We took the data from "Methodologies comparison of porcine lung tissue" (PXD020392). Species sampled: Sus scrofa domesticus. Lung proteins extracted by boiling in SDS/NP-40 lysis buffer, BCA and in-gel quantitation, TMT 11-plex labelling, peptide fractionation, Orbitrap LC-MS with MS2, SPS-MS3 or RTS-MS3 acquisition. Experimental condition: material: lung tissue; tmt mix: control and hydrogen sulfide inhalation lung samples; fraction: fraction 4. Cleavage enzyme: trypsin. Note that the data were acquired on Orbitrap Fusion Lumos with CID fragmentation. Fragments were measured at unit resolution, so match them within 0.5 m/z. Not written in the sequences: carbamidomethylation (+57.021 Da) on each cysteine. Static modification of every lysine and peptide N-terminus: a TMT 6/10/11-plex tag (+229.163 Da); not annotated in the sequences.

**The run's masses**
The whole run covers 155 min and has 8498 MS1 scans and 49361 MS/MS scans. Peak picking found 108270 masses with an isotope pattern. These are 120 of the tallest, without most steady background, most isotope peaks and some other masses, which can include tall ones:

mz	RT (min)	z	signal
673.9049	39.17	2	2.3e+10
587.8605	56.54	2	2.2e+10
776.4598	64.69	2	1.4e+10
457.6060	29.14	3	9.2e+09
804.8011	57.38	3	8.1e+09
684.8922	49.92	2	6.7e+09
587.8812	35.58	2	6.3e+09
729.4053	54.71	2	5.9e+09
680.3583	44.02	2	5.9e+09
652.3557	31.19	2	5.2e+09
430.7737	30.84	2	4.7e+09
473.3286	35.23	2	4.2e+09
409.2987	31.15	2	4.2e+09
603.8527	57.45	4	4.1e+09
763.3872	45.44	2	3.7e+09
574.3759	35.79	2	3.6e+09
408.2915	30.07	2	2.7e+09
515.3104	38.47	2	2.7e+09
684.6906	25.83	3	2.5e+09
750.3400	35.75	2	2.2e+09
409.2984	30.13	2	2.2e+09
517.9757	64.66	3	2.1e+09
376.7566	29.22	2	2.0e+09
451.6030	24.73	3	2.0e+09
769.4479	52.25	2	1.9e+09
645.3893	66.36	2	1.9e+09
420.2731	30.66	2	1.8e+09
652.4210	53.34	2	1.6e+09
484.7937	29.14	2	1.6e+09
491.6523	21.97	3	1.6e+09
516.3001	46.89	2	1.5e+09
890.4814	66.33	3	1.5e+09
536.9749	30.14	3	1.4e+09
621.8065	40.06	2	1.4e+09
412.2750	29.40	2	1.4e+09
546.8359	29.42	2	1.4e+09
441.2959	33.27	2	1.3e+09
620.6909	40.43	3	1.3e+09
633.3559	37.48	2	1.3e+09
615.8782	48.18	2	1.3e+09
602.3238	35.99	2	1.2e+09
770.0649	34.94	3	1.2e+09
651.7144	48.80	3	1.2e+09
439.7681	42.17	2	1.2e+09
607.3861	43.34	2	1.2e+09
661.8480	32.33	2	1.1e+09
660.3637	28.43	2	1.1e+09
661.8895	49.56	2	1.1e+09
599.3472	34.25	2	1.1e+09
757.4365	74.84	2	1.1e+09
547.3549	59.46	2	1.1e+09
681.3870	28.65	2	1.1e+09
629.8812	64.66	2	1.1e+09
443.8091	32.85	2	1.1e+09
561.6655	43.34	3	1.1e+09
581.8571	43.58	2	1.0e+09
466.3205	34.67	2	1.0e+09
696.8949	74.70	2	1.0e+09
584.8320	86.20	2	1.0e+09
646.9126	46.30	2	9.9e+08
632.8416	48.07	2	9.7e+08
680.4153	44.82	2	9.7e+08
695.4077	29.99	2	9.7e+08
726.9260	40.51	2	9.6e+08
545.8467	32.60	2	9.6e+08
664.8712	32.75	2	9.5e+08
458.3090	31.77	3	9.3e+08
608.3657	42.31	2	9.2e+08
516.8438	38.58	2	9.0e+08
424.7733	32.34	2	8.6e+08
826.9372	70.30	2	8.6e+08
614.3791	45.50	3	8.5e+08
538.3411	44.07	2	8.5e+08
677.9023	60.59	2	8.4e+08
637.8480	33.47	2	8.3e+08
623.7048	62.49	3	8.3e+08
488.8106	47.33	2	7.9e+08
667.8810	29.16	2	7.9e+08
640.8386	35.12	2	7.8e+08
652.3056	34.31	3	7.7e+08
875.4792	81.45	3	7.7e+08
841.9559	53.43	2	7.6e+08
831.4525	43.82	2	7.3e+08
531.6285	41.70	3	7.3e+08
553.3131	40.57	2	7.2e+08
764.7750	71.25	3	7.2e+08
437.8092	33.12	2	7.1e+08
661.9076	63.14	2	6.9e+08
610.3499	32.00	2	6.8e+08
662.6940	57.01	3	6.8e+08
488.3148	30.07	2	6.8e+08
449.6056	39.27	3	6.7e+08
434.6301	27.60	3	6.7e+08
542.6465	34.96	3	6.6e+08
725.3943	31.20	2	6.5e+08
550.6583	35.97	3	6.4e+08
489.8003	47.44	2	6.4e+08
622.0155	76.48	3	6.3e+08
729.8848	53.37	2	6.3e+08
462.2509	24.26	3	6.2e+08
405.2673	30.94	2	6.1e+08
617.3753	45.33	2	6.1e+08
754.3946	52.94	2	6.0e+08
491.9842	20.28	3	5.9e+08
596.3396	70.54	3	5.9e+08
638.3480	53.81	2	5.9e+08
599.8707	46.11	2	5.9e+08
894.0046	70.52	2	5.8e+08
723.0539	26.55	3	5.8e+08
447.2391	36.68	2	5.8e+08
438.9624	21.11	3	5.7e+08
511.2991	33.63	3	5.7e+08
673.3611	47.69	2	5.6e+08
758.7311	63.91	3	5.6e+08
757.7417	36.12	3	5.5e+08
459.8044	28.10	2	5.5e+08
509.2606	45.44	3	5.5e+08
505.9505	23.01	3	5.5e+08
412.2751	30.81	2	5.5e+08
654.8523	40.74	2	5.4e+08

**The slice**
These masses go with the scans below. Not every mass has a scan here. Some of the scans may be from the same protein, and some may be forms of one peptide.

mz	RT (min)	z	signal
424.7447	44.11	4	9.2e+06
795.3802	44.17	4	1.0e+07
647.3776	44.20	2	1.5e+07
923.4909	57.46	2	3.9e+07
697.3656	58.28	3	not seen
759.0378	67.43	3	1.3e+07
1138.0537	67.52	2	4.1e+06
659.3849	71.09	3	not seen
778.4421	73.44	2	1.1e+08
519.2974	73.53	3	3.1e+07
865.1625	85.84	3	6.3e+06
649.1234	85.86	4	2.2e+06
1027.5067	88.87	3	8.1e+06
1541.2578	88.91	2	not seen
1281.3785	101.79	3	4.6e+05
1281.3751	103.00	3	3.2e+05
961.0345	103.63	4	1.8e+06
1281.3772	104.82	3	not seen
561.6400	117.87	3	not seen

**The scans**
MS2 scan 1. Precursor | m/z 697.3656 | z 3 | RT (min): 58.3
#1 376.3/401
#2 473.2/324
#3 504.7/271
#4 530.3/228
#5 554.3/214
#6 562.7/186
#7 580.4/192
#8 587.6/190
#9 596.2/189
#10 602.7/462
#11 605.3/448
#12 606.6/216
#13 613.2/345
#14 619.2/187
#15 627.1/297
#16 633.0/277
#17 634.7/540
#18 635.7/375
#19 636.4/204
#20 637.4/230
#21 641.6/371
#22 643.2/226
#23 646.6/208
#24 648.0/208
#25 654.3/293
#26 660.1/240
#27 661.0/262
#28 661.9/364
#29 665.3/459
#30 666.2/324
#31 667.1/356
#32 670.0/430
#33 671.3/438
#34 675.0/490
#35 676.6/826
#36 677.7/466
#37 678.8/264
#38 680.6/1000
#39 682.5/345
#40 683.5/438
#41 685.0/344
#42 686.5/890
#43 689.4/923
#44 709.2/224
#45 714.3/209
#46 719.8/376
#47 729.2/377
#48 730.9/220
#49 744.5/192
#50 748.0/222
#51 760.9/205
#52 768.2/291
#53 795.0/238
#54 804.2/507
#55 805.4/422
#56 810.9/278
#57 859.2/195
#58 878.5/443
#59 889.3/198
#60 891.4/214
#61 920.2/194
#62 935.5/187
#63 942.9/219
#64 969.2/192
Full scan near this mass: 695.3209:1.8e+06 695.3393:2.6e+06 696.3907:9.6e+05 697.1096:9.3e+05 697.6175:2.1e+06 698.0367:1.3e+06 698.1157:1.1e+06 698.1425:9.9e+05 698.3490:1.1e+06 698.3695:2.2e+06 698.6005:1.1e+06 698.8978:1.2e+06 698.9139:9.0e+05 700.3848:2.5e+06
Peak labels: none
Sequence: no reliable match

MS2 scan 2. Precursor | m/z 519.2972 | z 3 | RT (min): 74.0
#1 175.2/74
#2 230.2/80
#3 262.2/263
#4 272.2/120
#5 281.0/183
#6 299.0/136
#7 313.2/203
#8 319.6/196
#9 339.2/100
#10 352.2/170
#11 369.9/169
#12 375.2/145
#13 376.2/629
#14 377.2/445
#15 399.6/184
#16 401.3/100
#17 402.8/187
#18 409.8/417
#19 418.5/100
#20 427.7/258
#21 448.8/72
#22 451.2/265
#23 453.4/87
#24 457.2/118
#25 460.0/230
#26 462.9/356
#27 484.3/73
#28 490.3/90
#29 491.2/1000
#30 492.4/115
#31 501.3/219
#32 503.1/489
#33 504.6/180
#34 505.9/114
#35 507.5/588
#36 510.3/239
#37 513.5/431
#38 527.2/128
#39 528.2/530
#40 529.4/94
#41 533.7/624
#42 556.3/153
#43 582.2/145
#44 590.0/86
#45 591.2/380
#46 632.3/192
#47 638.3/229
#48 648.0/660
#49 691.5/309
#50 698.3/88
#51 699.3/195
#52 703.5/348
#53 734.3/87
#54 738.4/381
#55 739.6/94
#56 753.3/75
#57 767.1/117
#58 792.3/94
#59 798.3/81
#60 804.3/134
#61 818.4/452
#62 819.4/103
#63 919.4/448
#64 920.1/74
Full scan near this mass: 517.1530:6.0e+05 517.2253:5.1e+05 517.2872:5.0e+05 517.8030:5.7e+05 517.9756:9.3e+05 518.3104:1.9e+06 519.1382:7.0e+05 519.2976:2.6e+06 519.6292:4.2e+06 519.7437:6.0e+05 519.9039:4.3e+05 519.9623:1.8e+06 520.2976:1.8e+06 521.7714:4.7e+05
Peak labels: b9 2+ 648.0, b3 528.2, y4 503.1, y6 818.4, p-H2O 3+ 513.5, y6 2+ 409.8, b5 738.4, b8 2+ 591.2, b6 2+ 462.9, b10 2+ 691.5, y2 262.2, b3-H2O 510.3, y5 632.3, b5 2+ 369.9, y3 375.2, b7 2+ 527.2, b2 457.2, y6 isotope 819.4, b3 isotope 529.4, y1 175.2
Sequence: NLAPIWEQLSR
Assignment confidence: 99%
Other possibilities: -
Protein: Thioredoxin domain-containing protein 5 (A0A8D1RMH6)

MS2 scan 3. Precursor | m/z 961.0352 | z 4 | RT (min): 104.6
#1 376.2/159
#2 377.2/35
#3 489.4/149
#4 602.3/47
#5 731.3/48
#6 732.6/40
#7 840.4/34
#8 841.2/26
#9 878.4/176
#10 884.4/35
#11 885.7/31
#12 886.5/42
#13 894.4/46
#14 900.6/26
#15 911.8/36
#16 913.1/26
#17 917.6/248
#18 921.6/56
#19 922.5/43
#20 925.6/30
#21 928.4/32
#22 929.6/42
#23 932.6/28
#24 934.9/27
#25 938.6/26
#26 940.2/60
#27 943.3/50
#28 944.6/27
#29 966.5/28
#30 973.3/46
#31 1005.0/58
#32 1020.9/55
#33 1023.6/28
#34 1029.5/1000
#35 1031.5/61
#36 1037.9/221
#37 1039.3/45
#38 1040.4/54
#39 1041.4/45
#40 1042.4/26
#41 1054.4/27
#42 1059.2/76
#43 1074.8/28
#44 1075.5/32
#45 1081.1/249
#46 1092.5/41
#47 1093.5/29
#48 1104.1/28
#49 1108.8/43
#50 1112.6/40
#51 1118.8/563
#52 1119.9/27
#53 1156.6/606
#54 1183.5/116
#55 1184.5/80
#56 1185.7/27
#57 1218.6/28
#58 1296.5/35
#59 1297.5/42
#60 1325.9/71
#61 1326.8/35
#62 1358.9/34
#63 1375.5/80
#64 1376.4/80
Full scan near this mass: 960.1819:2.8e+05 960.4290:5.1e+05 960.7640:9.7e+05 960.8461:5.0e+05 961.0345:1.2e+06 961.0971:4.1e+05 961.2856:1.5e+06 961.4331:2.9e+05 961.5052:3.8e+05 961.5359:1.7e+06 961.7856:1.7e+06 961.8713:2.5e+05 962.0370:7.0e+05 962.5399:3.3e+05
Peak labels: b18 2+ 1029.5, b15-H2O 2+ 878.4, y1 376.2, y2 489.4, b21 2+ 1183.5, y24 2+ 1376.4, y4 731.3, y3 602.3, y7 1092.5, y1 isotope 377.2, y7 isotope 1093.5, b22 2+ 1218.6
Sequence: LTISPDYAYGATGHPGIIPPNATLVFDVELLK
Assignment confidence: 90%
Other possibilities: -
Protein: peptidylprolyl isomerase (FKBP1A, Q2VTP6)

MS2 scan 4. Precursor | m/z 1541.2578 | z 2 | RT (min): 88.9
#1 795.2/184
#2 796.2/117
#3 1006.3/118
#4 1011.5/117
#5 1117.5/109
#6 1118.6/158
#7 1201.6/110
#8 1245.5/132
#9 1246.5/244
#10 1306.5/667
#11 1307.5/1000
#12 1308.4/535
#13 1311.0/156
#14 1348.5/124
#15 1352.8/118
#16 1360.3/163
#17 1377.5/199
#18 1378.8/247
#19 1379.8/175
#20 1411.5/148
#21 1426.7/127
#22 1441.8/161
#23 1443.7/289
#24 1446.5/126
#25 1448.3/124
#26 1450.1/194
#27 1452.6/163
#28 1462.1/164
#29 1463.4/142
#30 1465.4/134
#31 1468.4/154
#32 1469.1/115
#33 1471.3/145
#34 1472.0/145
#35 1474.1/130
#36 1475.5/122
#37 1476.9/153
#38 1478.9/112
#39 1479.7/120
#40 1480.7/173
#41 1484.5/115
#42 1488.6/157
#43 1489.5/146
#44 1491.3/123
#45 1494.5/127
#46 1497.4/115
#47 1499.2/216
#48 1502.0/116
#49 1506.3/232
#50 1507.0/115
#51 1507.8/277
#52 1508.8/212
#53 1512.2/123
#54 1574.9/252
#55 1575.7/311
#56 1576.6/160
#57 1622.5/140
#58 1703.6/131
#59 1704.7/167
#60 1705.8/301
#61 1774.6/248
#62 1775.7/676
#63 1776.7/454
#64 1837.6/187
Peak labels: y12 1306.5, b13 1774.6, y13 1377.5, y7 795.2, b12 isotope 1704.7, b8 1245.5, b12 1703.6, y7 isotope 796.2, y9 1011.5, b7 1117.5
Sequence: TLENWMLQTLDEAPPTSEPEAEPPR with an M+1 precursor
Assignment confidence: 85%
Other possibilities: -
Protein: Thioredoxin domain-containing protein 5 (A0A8D1RMH6)

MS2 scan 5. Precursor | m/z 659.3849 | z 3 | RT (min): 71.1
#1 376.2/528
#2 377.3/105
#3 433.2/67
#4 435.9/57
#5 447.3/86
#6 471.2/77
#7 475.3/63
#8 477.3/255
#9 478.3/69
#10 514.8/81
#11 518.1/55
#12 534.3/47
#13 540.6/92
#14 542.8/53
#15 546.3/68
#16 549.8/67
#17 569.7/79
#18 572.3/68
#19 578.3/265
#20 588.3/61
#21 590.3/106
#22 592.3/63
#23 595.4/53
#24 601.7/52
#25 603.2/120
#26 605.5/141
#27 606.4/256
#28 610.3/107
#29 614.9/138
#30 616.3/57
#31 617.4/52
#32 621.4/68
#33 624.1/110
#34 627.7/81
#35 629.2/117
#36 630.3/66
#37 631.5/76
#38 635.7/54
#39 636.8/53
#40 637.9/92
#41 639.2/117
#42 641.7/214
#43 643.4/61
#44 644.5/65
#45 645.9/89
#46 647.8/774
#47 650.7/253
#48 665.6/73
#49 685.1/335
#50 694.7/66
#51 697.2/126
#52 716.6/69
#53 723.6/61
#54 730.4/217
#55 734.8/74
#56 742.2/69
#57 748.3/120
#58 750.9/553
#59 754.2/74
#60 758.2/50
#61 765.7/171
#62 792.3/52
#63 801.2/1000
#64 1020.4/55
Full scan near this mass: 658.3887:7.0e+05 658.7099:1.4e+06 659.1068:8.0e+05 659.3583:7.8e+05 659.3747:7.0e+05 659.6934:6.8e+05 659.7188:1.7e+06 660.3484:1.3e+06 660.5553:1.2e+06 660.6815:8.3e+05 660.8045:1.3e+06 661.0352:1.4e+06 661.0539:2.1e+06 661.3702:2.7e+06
Peak labels: b16 2+ 801.2, b15 2+ 750.9, y1 376.2, b14-H2O 2+ 685.1, y2 477.3, y5-H2O 730.4, b12 2+ 614.9, y5 748.3, b5 629.2, y3 590.3, y1 isotope 377.3, b10 2+ 514.8, b9 2+ 471.2, y2 isotope 478.3, y3-H2O 572.3
Sequence: DAAAALAGASSLTGLTK
Assignment confidence: 99%
Other possibilities: -
Protein: Integrator complex subunit 1 (INTS1, A0A8D1ULP8)

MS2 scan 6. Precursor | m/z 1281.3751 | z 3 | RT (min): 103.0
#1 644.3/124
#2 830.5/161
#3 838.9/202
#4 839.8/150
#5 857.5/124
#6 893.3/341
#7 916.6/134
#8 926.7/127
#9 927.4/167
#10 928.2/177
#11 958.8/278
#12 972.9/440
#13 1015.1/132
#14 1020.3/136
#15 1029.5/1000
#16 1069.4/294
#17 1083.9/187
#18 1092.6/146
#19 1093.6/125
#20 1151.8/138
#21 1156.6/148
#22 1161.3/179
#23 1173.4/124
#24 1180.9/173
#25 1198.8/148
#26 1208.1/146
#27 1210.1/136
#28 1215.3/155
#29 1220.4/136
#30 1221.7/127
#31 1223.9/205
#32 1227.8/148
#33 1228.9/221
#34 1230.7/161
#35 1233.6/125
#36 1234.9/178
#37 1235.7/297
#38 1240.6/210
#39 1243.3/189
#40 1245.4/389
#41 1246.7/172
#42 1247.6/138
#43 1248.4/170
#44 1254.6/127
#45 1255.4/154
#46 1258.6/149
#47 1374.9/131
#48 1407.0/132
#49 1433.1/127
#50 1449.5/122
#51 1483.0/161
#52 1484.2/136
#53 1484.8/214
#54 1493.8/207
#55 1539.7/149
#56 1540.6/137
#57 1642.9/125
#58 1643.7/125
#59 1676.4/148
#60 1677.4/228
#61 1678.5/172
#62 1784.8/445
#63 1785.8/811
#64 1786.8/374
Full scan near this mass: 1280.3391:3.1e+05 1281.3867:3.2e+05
Peak labels: none
Sequence: no peptide assigned

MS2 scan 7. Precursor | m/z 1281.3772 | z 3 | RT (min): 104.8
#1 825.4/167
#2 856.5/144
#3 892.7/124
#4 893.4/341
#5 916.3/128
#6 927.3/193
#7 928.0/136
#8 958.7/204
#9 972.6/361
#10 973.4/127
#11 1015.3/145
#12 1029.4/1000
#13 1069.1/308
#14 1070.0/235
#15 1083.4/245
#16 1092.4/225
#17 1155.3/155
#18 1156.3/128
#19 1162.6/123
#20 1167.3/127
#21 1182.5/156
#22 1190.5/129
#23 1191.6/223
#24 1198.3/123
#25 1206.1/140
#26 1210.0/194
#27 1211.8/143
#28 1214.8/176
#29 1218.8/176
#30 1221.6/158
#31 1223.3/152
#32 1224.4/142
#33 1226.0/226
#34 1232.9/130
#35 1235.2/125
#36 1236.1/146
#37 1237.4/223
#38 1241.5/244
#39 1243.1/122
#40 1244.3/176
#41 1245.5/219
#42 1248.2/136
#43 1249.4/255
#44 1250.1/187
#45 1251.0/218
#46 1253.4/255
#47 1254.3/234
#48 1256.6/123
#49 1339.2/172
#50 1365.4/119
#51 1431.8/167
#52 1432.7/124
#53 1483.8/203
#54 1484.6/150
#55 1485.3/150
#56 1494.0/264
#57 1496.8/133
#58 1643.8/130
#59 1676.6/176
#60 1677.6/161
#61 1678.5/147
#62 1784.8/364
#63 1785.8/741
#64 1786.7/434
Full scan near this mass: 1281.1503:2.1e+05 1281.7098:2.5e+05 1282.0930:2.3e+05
Peak labels: none
Sequence: not identified

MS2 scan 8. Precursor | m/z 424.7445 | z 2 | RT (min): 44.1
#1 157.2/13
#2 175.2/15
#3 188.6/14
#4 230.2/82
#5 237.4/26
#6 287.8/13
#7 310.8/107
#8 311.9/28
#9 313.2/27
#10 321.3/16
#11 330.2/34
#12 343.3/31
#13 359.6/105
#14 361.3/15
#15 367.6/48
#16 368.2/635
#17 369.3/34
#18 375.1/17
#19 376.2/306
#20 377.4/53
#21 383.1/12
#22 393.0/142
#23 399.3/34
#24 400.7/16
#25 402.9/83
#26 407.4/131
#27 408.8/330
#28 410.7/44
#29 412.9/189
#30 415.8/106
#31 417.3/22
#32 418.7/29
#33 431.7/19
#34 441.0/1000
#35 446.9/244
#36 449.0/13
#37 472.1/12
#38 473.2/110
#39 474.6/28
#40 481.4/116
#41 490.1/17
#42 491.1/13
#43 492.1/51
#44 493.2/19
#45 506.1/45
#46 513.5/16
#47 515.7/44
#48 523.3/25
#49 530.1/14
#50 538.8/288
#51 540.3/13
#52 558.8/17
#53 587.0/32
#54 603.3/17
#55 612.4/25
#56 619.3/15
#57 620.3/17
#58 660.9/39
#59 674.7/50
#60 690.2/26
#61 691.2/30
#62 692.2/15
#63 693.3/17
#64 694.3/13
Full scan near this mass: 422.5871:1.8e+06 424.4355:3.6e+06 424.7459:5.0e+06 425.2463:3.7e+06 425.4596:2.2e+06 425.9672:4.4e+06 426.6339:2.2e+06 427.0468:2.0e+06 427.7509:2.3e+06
Peak labels: none
Sequence: no reliable match

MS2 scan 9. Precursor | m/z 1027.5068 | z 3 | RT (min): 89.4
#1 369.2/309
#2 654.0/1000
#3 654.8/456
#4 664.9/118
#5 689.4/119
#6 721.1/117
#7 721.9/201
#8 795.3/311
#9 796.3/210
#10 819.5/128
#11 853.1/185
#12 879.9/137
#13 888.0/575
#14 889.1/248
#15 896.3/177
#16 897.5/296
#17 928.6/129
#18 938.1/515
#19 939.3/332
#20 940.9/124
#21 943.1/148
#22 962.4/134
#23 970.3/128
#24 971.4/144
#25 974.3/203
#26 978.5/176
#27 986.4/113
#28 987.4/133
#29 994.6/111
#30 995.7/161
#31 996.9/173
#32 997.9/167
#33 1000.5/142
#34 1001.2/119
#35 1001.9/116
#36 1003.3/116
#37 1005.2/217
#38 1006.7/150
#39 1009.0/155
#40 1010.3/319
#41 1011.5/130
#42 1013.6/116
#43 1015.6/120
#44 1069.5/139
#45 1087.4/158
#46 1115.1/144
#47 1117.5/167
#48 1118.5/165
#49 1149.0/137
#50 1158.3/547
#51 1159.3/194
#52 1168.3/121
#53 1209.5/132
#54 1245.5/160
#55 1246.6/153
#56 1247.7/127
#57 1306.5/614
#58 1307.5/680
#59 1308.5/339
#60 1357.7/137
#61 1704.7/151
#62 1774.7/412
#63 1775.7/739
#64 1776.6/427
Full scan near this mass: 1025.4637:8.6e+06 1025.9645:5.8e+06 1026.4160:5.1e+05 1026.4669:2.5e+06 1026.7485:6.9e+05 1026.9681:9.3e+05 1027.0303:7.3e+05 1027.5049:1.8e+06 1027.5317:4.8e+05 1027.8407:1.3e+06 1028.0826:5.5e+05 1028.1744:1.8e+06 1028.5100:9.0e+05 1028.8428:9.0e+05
Peak labels: y12 2+ 654.0, y12 1306.5, b13 2+ 888.0, b13 1774.7, y7 795.3, y3 369.2, b7 1117.5, b8 1245.5, b8 isotope 1246.6, b6-NH3 987.4, y11 1209.5, y9 1011.5, y13 2+ 689.4, b6-H2O 986.4
Sequence: TLENWMLQTLDEAPPTSEPEAEPPR
Assignment confidence: 90%
Other possibilities: -
Protein: Thioredoxin domain-containing protein 5 (A0A8D1RMH6)

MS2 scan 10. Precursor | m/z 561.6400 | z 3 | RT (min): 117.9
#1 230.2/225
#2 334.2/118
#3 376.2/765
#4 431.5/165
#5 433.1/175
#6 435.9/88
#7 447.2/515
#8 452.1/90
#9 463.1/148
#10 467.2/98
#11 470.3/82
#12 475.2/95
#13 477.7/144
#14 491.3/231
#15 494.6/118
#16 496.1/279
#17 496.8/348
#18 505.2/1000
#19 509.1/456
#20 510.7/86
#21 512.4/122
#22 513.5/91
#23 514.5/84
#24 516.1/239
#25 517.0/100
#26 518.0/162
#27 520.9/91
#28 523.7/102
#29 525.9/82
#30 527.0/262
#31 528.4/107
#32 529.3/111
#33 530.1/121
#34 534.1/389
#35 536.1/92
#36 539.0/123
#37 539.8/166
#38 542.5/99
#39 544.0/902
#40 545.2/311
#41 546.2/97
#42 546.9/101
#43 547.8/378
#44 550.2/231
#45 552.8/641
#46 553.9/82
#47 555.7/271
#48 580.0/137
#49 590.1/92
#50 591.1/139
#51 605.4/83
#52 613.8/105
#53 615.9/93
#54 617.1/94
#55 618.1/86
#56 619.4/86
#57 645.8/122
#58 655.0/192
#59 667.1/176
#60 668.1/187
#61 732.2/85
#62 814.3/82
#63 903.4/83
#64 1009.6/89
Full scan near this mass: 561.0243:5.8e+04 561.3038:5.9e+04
Peak labels: none
Sequence: none found

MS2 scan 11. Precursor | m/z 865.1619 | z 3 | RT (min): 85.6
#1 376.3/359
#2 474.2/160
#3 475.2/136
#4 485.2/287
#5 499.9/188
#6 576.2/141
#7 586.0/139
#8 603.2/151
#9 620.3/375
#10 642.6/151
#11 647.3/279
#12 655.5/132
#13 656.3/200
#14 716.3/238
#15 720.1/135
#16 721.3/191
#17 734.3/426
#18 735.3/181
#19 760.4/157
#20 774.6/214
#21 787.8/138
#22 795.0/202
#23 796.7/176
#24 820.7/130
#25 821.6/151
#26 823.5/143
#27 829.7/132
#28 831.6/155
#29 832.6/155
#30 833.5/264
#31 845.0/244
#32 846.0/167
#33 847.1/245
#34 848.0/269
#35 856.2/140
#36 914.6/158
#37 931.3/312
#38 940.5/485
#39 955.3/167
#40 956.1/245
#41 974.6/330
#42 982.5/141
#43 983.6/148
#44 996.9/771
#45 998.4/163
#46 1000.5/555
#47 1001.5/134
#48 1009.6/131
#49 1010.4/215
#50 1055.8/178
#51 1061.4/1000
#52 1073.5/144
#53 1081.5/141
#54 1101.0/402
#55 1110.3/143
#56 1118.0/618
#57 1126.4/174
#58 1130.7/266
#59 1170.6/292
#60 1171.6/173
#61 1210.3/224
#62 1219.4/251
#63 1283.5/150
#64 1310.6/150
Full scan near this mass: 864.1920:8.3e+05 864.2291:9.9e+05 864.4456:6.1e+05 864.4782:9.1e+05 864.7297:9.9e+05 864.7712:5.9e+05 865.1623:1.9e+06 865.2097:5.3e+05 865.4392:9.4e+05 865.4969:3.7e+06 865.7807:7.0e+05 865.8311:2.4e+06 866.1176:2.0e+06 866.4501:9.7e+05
Peak labels: y7 1000.5, y5 or y12 2+ 734.3, b19-H2O 2+ or b19-NH3 2+ 1101.0, b9 2+ 620.3, y1 376.3, y9 1170.6, b3 485.2, y4 647.3, y15 2+ 956.1, b10 2+ 656.3, y9 isotope 1171.6, b7 998.4, y10 2+ 642.6, b10 1310.6, y7-H2O 982.5, y2 475.2, y7 isotope 1001.5, b17 2+ 1009.6
Sequence: ALAPTWEQLALGLEHSATVK
Assignment confidence: 99%
Other possibilities: -
Protein: Thioredoxin domain-containing protein 5 (A0A8D1RMH6)

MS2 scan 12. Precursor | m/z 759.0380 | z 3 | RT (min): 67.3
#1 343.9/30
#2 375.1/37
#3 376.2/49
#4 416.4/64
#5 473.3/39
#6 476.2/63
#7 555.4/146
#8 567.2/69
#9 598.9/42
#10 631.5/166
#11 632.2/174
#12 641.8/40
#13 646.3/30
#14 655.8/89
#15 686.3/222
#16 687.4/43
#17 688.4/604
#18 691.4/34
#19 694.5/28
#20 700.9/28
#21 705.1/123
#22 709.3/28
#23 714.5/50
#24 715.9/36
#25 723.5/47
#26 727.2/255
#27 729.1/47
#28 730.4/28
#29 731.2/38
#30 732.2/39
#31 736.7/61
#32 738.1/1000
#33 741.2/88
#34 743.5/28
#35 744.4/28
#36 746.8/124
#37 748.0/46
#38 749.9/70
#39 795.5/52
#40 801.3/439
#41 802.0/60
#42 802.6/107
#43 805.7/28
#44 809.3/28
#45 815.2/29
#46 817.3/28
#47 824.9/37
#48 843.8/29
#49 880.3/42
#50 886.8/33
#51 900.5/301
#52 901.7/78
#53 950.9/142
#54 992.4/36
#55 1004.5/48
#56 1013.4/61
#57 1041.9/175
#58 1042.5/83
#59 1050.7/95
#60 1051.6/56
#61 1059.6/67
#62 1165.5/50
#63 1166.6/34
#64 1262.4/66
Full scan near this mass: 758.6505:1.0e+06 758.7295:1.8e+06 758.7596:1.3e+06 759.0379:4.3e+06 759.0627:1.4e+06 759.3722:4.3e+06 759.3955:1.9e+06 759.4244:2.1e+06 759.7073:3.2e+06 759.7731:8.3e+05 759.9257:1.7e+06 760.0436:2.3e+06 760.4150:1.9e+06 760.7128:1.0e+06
Peak labels: b10 2+ 738.1, b9 2+ 688.4, y7 801.3, y8 or b13 2+ 900.5, y6 686.3, b16-H2O 2+ 1041.9, b8 2+ 632.2, b14 2+ 950.9, b16 2+ 1050.7, b8 1262.4, y4 476.2, b6 1004.5, y6 isotope 687.4, y3 375.1, b12 2+ 843.8, y12 2+ 700.9
Sequence: EEEEEEEELVDPLTTVR
Assignment confidence: 99%
Other possibilities: -
Protein: Ubiquinol-cytochrome c reductase hinge protein (UQCRH, A0A4X1WAN4)

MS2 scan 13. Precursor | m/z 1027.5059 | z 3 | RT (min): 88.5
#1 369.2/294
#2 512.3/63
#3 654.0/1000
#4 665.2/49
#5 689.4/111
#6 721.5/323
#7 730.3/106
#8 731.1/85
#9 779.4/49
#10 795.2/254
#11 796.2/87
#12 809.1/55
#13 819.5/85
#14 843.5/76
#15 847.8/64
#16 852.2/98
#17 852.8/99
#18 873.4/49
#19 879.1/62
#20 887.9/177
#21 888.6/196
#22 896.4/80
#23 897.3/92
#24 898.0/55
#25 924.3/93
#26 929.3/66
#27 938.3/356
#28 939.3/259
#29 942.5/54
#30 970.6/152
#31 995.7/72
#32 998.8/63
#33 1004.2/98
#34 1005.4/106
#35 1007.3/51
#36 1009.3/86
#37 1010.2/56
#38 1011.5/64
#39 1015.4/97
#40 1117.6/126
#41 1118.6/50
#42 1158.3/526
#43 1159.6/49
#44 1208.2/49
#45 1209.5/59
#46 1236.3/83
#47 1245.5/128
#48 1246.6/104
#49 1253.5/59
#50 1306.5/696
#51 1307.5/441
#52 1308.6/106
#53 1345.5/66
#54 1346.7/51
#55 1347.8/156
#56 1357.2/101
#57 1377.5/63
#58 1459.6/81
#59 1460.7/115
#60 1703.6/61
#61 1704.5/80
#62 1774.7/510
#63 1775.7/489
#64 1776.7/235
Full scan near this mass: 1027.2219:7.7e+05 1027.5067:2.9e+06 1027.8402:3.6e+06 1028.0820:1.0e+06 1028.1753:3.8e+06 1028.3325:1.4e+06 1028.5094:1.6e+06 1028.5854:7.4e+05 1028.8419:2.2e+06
The same precursor as scan 9. Shared peaks include that scan's b13 2+, y3, y7, y9, y11, y12, y12 2+ and y13 2+.
Peak labels: y12 2+ 654.0, y12 1306.5, b13 1774.7, b13 isotope 1775.7, y12 isotope 1307.5, y3 369.2, y7 795.2, b13 2+ 887.9, b22-H2O 2+ 1347.8, b8 1245.5, b7 1117.6, y13 2+ 689.4, b10 2+ 730.3, b8 isotope 1246.6, b12 2+ 852.8, b6 1004.2, y8 924.3, y7 isotope 796.2, b10 1459.6, b12 isotope 1704.5, b12-H2O 2+ 843.5, y9 1011.5, y13 1377.5, b13-H2O 2+ 879.1, b12 1703.6, y11 1209.5, b7 isotope 1118.6, b5 873.4
Sequence: TLENWMLQTLDEAPPTSEPEAEPPR
Assignment confidence: 99%
Other possibilities: -
Protein: Thioredoxin domain-containing protein 5 (A0A8D1RMH6)

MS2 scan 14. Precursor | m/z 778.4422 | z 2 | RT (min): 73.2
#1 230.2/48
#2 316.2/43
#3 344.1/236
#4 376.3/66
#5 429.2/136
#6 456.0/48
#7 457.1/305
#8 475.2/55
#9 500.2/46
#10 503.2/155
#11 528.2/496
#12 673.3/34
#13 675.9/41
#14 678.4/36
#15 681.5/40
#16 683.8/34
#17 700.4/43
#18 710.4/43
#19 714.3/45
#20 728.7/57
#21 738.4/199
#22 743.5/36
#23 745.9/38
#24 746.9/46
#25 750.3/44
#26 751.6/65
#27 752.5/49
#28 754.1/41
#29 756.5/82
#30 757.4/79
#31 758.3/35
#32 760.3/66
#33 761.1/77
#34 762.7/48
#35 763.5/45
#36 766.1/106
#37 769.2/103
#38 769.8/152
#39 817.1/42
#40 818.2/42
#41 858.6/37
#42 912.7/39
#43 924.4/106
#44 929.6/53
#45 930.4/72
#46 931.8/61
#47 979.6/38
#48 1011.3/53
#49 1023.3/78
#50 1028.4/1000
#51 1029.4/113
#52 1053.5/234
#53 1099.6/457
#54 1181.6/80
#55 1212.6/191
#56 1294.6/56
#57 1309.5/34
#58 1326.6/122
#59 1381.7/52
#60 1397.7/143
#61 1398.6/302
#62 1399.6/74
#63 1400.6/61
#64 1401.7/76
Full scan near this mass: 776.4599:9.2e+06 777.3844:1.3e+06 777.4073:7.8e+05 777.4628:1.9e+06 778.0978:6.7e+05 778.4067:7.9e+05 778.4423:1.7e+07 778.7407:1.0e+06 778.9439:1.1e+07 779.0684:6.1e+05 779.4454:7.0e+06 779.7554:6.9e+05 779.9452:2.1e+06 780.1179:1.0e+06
The same neutral mass as scan 2, in a different charge state. Recurring here: scan 2's b2, b3, b5 and y4.
Peak labels: y8 1028.4, b3 528.2, y9 1099.6, b2 457.1, b1 344.1, b7 1053.5, b5 738.4, y10 1212.6, y4 503.2, a2 429.2, y8 isotope 1029.4, b6 924.4, p-H2O 2+ 769.2, b8 1181.6, b9 1294.6, b10 1381.7, a3 500.2, a5 710.4, a1 316.2
Sequence: NLAPIWEQLSR
Assignment confidence: 99%
Other possibilities: -
Protein: Thioredoxin domain-containing protein 5 (A0A8D1RMH6)

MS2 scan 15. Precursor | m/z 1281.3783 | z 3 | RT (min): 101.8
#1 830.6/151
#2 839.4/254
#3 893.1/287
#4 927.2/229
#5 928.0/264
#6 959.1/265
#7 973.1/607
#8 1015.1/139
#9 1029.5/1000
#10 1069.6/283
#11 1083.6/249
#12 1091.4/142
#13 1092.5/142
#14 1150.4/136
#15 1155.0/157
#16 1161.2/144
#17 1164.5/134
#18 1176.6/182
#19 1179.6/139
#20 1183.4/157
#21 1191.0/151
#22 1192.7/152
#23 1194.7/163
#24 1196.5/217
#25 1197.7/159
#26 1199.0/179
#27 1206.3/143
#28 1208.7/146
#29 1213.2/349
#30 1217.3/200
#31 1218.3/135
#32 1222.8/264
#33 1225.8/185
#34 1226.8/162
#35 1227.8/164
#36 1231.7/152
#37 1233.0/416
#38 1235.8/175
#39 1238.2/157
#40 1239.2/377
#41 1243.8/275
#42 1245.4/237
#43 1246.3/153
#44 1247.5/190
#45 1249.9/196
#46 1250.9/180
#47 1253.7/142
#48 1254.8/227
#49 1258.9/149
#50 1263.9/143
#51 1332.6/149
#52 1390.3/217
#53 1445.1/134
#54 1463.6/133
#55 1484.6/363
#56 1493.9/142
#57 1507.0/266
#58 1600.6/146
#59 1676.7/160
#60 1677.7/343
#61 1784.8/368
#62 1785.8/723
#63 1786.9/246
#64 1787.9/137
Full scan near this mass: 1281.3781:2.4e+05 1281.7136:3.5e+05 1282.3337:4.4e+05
Peak labels: none
Sequence: unassigned

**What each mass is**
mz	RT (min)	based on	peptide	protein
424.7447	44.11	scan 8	no label	-
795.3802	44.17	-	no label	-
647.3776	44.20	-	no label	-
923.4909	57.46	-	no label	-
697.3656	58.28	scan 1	no label	-
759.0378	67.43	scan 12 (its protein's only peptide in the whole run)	EEEEEEEELVDPLTTVR	UQCRH (rests on one peptide)
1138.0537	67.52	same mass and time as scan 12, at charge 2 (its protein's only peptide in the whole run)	EEEEEEEELVDPLTTVR	UQCRH (rests on one peptide)
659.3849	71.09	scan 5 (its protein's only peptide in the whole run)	DAAAALAGASSLTGLTK	INTS1 (rests on one peptide)
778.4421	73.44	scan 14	NLAPIWEQLSR	Thioredoxin domain-containing protein 5 (A0A8D1RMH6)
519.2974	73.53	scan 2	NLAPIWEQLSR	Thioredoxin domain-containing protein 5 (A0A8D1RMH6)
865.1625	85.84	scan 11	ALAPTWEQLALGLEHSATVK	Thioredoxin domain-containing protein 5 (A0A8D1RMH6)
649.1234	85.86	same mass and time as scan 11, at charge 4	ALAPTWEQLALGLEHSATVK	Thioredoxin domain-containing protein 5 (A0A8D1RMH6)
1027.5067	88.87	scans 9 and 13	TLENWMLQTLDEAPPTSEPEAEPPR	Thioredoxin domain-containing protein 5 (A0A8D1RMH6)
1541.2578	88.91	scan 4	TLENWMLQTLDEAPPTSEPEAEPPR with an M+1 precursor	Thioredoxin domain-containing protein 5 (A0A8D1RMH6)
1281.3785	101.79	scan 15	no label	-
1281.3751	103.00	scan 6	no label	-
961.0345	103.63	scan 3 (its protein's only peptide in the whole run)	LTISPDYAYGATGHPGIIPPNATLVFDVELLK	FKBP1A (rests on one peptide)
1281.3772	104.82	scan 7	no label	-
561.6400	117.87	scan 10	no label	-

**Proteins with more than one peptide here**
- Scans 2, 4, 9, 11, 13 and 14: 3 peptides of Thioredoxin domain-containing protein 5 (A0A8D1RMH6). These scans cover residues 177-201, 240-259 and 373-383 of its 450 residues.